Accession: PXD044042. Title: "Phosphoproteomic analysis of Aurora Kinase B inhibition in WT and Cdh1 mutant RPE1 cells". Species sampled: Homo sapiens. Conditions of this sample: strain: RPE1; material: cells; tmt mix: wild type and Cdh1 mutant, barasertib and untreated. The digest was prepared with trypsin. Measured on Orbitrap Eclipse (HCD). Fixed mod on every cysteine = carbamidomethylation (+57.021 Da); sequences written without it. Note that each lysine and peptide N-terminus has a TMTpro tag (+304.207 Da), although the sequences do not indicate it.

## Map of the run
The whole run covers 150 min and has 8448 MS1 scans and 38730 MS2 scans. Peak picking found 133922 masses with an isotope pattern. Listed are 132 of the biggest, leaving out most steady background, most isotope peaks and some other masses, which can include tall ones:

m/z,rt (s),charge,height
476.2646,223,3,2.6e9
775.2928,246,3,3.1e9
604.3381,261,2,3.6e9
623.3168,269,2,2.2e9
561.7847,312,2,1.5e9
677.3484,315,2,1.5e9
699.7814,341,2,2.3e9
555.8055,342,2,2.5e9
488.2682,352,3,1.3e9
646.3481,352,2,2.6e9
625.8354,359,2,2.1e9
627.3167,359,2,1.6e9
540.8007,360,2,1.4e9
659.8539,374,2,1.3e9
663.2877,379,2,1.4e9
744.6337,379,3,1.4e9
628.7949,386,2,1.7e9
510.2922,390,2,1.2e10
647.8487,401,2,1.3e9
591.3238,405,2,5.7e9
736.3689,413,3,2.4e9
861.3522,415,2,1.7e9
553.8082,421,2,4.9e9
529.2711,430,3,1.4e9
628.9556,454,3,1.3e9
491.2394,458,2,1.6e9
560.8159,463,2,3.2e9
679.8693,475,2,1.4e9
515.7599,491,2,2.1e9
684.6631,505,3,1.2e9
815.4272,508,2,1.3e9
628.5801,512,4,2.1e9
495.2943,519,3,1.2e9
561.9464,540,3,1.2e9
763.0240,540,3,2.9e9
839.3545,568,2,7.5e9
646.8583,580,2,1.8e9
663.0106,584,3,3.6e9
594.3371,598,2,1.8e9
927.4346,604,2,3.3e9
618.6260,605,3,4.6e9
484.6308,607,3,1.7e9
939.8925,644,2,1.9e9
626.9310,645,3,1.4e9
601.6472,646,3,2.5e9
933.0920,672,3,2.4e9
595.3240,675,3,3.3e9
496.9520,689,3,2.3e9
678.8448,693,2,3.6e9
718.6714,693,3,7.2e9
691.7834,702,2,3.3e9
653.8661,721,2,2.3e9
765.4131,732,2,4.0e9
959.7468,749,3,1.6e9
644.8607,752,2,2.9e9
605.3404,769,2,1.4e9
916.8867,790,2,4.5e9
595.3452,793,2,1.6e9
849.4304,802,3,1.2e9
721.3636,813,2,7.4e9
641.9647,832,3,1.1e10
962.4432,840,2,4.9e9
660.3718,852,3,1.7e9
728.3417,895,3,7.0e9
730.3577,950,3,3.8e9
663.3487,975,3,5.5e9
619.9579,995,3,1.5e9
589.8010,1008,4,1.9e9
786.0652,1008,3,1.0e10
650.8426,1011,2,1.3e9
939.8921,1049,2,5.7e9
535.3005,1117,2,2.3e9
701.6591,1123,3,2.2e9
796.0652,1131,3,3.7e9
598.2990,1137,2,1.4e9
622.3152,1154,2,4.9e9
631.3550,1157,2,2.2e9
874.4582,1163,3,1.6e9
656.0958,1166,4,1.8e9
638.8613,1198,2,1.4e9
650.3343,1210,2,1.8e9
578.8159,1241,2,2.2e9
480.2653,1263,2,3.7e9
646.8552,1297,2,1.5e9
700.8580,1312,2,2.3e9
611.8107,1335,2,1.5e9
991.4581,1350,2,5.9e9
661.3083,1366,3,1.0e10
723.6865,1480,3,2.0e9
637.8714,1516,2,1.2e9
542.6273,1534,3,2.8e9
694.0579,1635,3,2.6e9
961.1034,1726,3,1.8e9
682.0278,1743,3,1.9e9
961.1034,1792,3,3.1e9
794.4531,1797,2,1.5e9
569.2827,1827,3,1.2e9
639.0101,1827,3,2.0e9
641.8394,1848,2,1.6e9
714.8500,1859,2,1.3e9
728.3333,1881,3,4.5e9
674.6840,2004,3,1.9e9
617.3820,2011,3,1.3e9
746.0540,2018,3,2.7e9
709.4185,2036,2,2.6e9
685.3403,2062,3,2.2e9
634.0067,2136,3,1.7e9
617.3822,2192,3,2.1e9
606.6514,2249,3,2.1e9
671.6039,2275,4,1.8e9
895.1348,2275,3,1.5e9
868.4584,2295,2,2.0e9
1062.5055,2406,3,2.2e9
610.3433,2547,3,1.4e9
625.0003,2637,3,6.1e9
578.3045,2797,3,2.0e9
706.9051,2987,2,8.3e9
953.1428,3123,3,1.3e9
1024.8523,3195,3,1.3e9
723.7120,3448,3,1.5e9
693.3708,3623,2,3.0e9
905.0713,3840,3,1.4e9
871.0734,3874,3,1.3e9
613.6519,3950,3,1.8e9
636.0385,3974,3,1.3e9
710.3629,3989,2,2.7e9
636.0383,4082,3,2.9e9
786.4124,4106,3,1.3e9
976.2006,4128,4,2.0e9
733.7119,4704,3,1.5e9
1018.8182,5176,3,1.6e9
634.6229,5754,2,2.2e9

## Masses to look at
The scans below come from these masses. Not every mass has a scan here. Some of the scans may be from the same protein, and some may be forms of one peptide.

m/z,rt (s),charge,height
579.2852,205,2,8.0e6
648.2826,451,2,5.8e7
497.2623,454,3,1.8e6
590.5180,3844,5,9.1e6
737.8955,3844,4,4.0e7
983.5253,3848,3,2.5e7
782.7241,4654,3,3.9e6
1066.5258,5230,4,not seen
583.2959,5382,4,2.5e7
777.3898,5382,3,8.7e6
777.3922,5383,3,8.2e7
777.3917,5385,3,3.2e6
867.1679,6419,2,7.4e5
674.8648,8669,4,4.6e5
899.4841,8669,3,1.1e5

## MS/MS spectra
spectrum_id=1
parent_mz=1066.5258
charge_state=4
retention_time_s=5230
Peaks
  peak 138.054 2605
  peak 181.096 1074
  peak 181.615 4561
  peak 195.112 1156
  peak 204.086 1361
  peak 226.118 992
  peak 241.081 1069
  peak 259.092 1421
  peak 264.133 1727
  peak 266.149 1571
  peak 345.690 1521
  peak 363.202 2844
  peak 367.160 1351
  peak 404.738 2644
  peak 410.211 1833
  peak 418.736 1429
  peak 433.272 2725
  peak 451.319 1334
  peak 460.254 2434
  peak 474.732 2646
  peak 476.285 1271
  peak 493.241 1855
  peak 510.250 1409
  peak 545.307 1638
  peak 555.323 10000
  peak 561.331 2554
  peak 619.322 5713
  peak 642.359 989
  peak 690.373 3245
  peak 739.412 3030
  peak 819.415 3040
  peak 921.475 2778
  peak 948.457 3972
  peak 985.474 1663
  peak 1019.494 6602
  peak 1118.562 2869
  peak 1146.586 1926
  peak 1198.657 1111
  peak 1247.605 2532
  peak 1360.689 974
Top candidate: QQEEEAVELQPPPPAPLS[Phospho]PPPPAPTAPQPPGDPLM[Oxidation]SR (prob. 75%) / QQEEEAVELQPPPPAPLSPPPPAPT[Phospho]APQPPGDPLM[Oxidation]SR (prob. 10%)
Positional isomers that this scan does not fully resolve.
Protein: Phostensin (PPP1R18, Q6NYC8)
Assignments (first sequence): internal PP at 195.11, internal QP at 226.12, internal EE-H2O at 241.08, internal EE at 259.09, internal PPA at 266.15, internal PPPA at 363.20, internal PPGD at 367.16, b1 at 433.27, internal PPPPA at 460.25, internal PPAPL at 476.29, y9(2+) at 493.24, y5-CH4SO at 555.32, b2 at 561.33, y5 at 619.32, b3 at 690.37, b4 at 819.42, y9-CH4SO at 921.48, b5 at 948.46, y9 at 985.47, b6 at 1019.49, b7 at 1118.56, y11-CH4SO at 1146.59, b8 at 1247.61, b9 at 1360.69

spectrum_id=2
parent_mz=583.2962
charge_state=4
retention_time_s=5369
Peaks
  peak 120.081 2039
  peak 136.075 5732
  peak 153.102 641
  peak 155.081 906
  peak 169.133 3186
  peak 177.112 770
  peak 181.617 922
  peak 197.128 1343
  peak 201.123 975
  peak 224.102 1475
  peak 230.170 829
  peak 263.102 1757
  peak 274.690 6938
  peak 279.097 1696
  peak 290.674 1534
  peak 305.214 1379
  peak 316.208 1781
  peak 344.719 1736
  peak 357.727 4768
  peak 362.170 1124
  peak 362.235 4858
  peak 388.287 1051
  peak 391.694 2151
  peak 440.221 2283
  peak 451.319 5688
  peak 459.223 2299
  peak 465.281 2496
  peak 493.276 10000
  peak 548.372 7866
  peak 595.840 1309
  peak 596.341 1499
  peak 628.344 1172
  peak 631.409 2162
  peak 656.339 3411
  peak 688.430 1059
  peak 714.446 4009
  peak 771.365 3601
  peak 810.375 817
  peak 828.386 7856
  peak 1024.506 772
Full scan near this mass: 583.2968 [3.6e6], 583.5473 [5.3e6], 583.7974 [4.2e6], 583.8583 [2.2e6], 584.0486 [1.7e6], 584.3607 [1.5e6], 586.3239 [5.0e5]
Top candidate: GMYDGPVFDLTTT[Phospho]PK (prob. 98%)
Protein: Isoform LCRMP-4 of Dihydropyrimidinase-related protein 3 (DPYSL3, Q14195-2) (or a close relative)
Assignments: imm(F) at 120.08, imm(Y) at 136.08, internal GP at 155.08, internal PV-CO at 169.13, internal PV at 197.13, internal FD at 263.10, y2(2+) at 274.69, internal YD at 279.10, tag ion at 305.21, y3-H3PO4(2+) at 316.21, internal VFD at 362.17, b1 at 362.24, y1 at 451.32, internal PVFD at 459.22, a2 at 465.28, b2 at 493.28, y2 at 548.37, a3 at 628.34, y3-H3PO4 at 631.41, b3 at 656.34, b4 at 771.37, b5-H2O at 810.38, b5 at 828.39, b7 at 1024.51

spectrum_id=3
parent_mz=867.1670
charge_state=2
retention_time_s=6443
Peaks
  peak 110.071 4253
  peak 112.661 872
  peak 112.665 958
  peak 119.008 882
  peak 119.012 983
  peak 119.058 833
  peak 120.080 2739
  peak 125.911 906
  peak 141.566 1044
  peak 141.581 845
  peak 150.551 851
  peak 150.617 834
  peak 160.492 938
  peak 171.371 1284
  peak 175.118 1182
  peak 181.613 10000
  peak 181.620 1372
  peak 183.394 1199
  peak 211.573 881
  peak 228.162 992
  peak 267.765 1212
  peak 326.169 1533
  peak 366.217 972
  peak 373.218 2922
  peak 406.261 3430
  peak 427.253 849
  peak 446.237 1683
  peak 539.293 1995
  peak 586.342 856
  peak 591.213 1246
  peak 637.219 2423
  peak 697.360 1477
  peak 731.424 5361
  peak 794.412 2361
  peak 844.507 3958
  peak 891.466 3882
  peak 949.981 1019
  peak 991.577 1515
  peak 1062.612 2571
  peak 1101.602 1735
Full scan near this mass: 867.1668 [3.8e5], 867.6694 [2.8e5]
Top candidate: unidentified

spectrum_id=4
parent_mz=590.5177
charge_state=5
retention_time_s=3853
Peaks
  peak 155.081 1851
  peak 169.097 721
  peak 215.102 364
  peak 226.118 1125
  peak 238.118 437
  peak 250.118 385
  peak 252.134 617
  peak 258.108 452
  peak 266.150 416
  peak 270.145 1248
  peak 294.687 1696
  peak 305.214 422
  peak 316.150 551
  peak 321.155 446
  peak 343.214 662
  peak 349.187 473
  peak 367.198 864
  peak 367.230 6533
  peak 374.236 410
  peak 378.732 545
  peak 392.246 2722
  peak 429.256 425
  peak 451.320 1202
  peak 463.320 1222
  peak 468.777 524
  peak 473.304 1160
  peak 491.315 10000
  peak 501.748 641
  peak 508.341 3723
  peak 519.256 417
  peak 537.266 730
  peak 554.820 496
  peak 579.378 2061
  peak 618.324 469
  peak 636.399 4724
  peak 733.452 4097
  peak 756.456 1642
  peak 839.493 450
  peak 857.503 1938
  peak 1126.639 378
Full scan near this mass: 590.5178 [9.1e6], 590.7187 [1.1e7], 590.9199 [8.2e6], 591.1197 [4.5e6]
Top candidate: SVPPATPAT[Phospho]PTSPATVDAAVPGAGK (prob. 60%) / SVPPATPATPTS[Phospho]PATVDAAVPGAGK (prob. 20%)
Positional isomers that this scan does not fully resolve.
Protein: Phostensin (PPP1R18, Q6NYC8), if the peptide is right
Assignments (first sequence): internal PG at 155.08, internal PA at 169.10, internal VD at 215.10, internal PGA at 226.12, internal PAT-H2O at 252.13, internal DAA at 258.11, internal PPA at 266.15, internal PAT at 270.15, tag ion at 305.21, internal TVD at 316.15, internal PPAT at 367.20, y5(2+) at 367.23, b1 at 392.25, y1 at 451.32, a2 at 463.32, b2-H2O at 473.30, b2 at 491.32, y2 at 508.34, y3 at 579.38, y4 at 636.40, y5 at 733.45, b5 at 756.46, b6-H2O at 839.49, b6 at 857.50

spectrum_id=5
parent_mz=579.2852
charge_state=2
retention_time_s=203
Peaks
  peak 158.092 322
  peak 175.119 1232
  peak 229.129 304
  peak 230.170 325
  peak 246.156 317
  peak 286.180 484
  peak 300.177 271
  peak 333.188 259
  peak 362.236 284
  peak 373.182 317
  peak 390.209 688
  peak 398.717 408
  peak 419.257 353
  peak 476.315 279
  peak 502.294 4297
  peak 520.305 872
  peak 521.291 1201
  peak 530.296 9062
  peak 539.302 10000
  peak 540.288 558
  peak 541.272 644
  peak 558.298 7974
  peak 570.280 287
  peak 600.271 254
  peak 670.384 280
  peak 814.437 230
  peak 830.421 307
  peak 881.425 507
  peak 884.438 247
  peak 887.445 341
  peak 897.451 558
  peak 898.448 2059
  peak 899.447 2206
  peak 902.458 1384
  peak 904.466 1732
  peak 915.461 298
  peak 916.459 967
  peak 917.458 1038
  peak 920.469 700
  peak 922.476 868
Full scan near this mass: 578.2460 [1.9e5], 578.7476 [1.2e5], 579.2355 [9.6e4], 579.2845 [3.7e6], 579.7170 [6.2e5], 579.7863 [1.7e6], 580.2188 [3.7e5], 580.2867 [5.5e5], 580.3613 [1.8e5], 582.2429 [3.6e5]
Top candidate: GGT[Phospho]PAGSAR (prob. 99%)
Protein: Isoform LCRMP-4 of Dihydropyrimidinase-related protein 3 (DPYSL3, Q14195-2) (or a close relative)
Assignments: y1-NH3 at 158.09, y1 at 175.12, y2-NH3 at 229.13, y2 at 246.16, y3 at 333.19, b1 at 362.24, y4-NH3 at 373.18, y4 at 390.21, b2 at 419.26, b3-H3PO4 at 502.29, precursor-H3PO4(2+) at 530.30, y6-H2O at 540.29, y6-NH3 at 541.27, y6 at 558.30, precursor-H2O(2+) at 570.28, b3 at 600.27, b5-H3PO4 at 670.38, b7-H3PO4 at 814.44

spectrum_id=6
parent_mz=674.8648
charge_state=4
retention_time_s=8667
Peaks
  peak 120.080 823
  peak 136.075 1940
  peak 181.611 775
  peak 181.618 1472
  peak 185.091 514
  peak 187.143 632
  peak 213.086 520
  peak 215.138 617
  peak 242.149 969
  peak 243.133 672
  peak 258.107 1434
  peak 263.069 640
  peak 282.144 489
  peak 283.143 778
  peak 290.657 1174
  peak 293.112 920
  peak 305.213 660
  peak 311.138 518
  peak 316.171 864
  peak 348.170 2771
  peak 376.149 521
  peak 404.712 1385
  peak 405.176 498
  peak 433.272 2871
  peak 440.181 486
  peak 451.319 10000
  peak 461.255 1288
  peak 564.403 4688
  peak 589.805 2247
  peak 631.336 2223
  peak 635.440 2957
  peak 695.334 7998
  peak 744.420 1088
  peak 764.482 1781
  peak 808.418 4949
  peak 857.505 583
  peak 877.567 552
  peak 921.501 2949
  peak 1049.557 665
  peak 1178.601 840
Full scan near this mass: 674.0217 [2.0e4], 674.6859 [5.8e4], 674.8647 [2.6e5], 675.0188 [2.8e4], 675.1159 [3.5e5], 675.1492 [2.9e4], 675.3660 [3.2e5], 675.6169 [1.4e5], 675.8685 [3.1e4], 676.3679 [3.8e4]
Top candidate: QM[Oxidation]DLLQEFYETTLEALK (prob. 99%)
Protein: COP9 signalosome complex subunit 2 (COPS2, P61201)
Assignments: imm(F) at 120.08, imm(Y) at 136.08, internal TL-CO at 187.14, internal TL at 215.14, internal LQ at 242.15, internal LE at 243.13, internal QE at 258.11, internal M[Oxidation]D at 263.07, internal FY-CO at 283.14, internal YE at 293.11, tag ion at 305.21, internal FY at 311.14, internal QEF at 405.18, b1 at 433.27, internal EFY at 440.18, y1 at 451.32, y2 at 564.40, b3-CH4SO at 631.34, y3 at 635.44, b3 at 695.33, b4-CH4SO at 744.42, y4 at 764.48, b4 at 808.42, b5-CH4SO at 857.51, y5 at 877.57, b5 at 921.50, b6 at 1049.56, b7 at 1178.60

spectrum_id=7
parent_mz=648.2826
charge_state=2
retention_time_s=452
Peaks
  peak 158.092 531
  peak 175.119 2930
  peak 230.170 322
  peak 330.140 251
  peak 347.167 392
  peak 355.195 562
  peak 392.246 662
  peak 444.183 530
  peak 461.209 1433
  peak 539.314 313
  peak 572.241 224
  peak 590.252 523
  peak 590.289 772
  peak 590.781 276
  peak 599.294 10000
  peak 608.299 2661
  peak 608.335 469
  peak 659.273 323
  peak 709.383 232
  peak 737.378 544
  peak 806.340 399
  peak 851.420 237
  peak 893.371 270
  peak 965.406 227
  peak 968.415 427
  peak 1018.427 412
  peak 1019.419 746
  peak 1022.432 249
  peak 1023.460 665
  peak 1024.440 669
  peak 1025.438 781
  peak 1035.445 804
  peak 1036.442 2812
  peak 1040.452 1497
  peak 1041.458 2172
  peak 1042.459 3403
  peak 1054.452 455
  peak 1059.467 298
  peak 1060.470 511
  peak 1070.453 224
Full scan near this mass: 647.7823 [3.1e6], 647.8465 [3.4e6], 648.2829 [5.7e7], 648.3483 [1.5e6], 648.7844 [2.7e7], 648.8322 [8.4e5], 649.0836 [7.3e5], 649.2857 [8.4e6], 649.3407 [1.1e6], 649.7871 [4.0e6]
Top candidate: SFS[Phospho]ENGDR (prob. 99%)
Protein: mRNA decay activator protein ZFP36L2 (ZFP36L2, P47974)
Assignments: y1-NH3 at 158.09, y1 at 175.12, y3-NH3 at 330.14, y3 at 347.17, b1 at 392.25, y4-NH3 at 444.18, y4 at 461.21, b2 at 539.31, y5-H2O at 572.24, y5 at 590.25, precursor-H3PO4(2+) at 599.29, b3-H3PO4 at 608.34, y6-H3PO4 at 659.27, b4-H3PO4 at 737.38, y7-H3PO4 at 806.34, b5-H3PO4 at 851.42, b7-H3PO4 at 1023.46

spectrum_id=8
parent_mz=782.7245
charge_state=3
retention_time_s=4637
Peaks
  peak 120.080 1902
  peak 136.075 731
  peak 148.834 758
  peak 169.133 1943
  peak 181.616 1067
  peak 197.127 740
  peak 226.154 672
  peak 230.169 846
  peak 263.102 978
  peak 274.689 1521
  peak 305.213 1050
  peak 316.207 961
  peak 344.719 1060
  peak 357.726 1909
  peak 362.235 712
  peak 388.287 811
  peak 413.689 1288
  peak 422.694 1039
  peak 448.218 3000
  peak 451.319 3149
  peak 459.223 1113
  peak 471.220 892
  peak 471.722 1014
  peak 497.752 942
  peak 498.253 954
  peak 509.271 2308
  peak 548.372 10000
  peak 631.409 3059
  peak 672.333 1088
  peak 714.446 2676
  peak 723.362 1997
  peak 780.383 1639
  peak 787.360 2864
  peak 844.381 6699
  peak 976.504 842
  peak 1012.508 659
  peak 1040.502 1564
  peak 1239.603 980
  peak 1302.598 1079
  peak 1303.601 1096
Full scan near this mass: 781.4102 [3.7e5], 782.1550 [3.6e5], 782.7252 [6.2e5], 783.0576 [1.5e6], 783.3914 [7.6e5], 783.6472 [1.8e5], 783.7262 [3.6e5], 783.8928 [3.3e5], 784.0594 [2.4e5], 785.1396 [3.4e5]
Compared with scan 2, this peptide measures about 16.00 Da heavier. Shared peaks include scan 2's b1, y1, y2 and y2(2+). Moved by the same mass: that scan's b2 to 509.27, b3 to 672.33, b4 to 787.36, b5 to 844.38, b7 to 1040.50.
Top candidate: GM[Oxidation]YDGPVFDLTTT[Phospho]PK (prob. 98%)
Protein: Isoform LCRMP-4 of Dihydropyrimidinase-related protein 3 (DPYSL3, Q14195-2) (or a close relative)
Assignments: imm(F) at 120.08, imm(Y) at 136.08, internal PV-CO at 169.13, internal PV at 197.13, internal FD at 263.10, y2(2+) at 274.69, tag ion at 305.21, y3-H3PO4(2+) at 316.21, b1 at 362.24, y1 at 451.32, internal PVFD at 459.22, b2 at 509.27, y2 at 548.37, y3-H3PO4 at 631.41, b3 at 672.33, b4-CH4SO at 723.36, b5-CH4SO at 780.38, b4 at 787.36, b5 at 844.38, b7-CH4SO at 976.50, a7 at 1012.51, b7 at 1040.50, b9 at 1302.60, b9 13C at 1303.60

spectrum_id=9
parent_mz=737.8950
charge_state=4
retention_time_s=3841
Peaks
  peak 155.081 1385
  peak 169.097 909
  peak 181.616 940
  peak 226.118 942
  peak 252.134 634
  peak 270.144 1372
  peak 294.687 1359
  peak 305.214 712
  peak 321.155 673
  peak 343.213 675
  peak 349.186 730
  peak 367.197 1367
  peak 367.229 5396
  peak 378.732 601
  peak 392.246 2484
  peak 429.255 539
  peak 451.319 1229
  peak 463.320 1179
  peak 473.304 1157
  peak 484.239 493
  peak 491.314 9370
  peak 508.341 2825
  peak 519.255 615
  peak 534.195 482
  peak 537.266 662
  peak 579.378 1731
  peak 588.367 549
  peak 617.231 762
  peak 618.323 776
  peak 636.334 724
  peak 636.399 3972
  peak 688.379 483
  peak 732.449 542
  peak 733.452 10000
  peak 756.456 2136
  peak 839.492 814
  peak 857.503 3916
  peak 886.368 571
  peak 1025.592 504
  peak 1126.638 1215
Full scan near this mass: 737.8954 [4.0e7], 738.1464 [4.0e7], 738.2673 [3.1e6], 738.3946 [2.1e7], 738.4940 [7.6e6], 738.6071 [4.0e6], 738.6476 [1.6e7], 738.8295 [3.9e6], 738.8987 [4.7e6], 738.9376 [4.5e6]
Top candidate: SVPPATPATPTS[Phospho]PATVDAAVPGAGK (prob. 75%) / SVPPATPATPT[Phospho]SPATVDAAVPGAGK (prob. 10%) / SVPPATPATPTSPAT[Phospho]VDAAVPGAGK (prob. 10%)
Positional isomers that this scan does not fully resolve.
Protein: Phostensin (PPP1R18, Q6NYC8)
Assignments (first sequence): internal PG at 155.08, internal PA at 169.10, internal PGA at 226.12, internal PAT-H2O at 252.13, internal PAT at 270.14, tag ion at 305.21, internal PPAT at 367.20, y5(2+) at 367.23, b1 at 392.25, y1 at 451.32, a2 at 463.32, b2-H2O at 473.30, internal PATVD at 484.24, b2 at 491.31, y2 at 508.34, internal PTS[Phospho]PA at 534.20, y3 at 579.38, b3 at 588.37, y4 at 636.40, y5 at 733.45, b5 at 756.46, b6-H2O at 839.49, b6 at 857.50, b8 at 1025.59, b9 at 1126.64

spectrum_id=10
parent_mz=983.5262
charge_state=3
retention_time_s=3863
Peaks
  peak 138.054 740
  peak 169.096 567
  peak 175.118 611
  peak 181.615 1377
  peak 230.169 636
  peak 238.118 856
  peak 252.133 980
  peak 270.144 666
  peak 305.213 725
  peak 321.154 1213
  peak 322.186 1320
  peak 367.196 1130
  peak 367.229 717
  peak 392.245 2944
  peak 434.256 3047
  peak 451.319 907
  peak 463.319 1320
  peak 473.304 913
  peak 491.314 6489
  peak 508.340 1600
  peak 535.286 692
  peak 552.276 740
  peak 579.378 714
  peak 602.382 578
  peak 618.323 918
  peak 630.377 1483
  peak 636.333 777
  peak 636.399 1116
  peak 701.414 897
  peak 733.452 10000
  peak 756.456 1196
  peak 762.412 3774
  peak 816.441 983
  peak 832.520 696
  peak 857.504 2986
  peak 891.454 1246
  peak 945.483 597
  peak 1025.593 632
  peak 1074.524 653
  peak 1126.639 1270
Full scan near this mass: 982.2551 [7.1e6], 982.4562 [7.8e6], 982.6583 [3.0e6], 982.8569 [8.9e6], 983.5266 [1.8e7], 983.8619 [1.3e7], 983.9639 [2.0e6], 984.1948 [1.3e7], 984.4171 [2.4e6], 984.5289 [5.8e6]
Top candidate: SVPPATPATPTS[Phospho]PATVDAAVPGAGK (prob. 75%) / SVPPATPATPTSPAT[Phospho]VDAAVPGAGK (prob. 10%) / SVPPATPATPT[Phospho]SPATVDAAVPGAGK (prob. 10%)
Positional isomers that this scan does not fully resolve.
Protein: Phostensin (PPP1R18, Q6NYC8)
Assignments (first sequence): internal PA at 169.10, internal PAT-H2O at 252.13, internal PAT at 270.14, tag ion at 305.21, internal PPAT at 367.20, y5(2+) at 367.23, b1 at 392.25, y1 at 451.32, a2 at 463.32, b2-H2O at 473.30, b2 at 491.31, y2 at 508.34, internal PPATPA at 535.29, y3 at 579.38, y4 at 636.40, y5 at 733.45, b5 at 756.46, y6 at 832.52, b6 at 857.50, b8 at 1025.59, b9 at 1126.64

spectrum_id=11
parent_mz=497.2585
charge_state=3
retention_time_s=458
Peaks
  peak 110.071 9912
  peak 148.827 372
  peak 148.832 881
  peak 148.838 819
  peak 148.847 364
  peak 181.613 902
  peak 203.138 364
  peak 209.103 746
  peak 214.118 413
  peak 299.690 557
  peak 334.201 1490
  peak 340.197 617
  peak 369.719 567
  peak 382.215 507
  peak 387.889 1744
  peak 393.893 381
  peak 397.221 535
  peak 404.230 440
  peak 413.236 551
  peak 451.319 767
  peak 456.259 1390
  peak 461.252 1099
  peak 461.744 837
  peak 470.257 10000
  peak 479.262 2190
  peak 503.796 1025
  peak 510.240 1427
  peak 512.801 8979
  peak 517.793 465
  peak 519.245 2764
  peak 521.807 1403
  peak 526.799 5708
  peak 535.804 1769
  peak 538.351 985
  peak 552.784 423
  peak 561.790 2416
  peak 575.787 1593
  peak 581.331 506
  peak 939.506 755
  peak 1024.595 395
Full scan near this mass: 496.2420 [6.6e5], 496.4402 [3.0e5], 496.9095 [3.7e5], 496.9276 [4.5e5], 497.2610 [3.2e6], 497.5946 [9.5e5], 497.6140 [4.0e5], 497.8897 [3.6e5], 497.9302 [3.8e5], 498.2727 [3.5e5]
Top candidate: RHS[Phospho]ASNLHAL (prob. 98%)
Protein: mRNA decay activator protein ZFP36L2 (ZFP36L2, P47974)
Assignments: imm(H) at 110.07, y2 at 203.14, internal HA at 209.10, b2(2+) at 299.69, b3-H3PO4(2+) at 334.20, y3 at 340.20, b4-H3PO4(2+) at 369.72, b5-H3PO4(2+) at 413.24, b6-H3PO4(2+) at 470.26, b6-H2O(2+) at 510.24, b6(2+) at 519.25, b7-H3PO4(2+) at 526.80, b7(2+) at 575.79, b6-H3PO4 at 939.51

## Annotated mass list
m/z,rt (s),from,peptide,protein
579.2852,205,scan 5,GGT[Phospho]PAGSAR,DPYSL3 (or a close relative)
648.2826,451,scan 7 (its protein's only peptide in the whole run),SFS[Phospho]ENGDR,ZFP36L2 (rests on one peptide)
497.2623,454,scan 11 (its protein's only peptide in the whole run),RHS[Phospho]ASNLHAL,ZFP36L2 (rests on one peptide)
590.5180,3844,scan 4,SVPPATPAT[Phospho]PTSPATVDAAVPGAGK (uncertain),"PPP1R18, if the peptide is right"
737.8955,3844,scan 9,SVPPATPATPTS[Phospho]PATVDAAVPGAGK (site uncertain),PPP1R18
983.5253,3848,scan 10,SVPPATPATPTS[Phospho]PATVDAAVPGAGK (site uncertain),PPP1R18
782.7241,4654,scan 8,GM[Oxidation]YDGPVFDLTTT[Phospho]PK,DPYSL3 (or a close relative)
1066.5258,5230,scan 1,QQEEEAVELQPPPPAPLS[Phospho]PPPPAPTAPQPPGDPLM[Oxidation]SR (site uncertain),PPP1R18
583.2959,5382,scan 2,GMYDGPVFDLTTT[Phospho]PK,DPYSL3 (or a close relative)
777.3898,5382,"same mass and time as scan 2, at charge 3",GMYDGPVFDLTTT[Phospho]PK,DPYSL3 (or a close relative)
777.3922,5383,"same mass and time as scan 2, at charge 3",GMYDGPVFDLTTT[Phospho]PK,DPYSL3 (or a close relative)
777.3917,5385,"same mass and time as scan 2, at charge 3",GMYDGPVFDLTTT[Phospho]PK,DPYSL3 (or a close relative)
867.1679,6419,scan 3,unlabelled,-
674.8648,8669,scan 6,QM[Oxidation]DLLQEFYETTLEALK,COPS2
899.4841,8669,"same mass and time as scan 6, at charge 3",QM[Oxidation]DLLQEFYETTLEALK,COPS2

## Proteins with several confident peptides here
- Scans 1, 9 and 10: 2 peptides of Phostensin (PPP1R18, Q6NYC8). These scans cover residues 415-451 and 479-503 of its 613 residues. Scan 4 may belong here too.
- Scans 2, 5 and 8: 2 peptides of Isoform LCRMP-4 of Dihydropyrimidinase-related protein 3 (DPYSL3, Q14195-2). These scans cover residues 611-634 of its 684 residues. Each could also come from a close relative.
- Scans 7 and 11: 2 peptides of mRNA decay activator protein ZFP36L2 (ZFP36L2, P47974). These scans cover residues 55-64 and 123-130 of its 494 residues.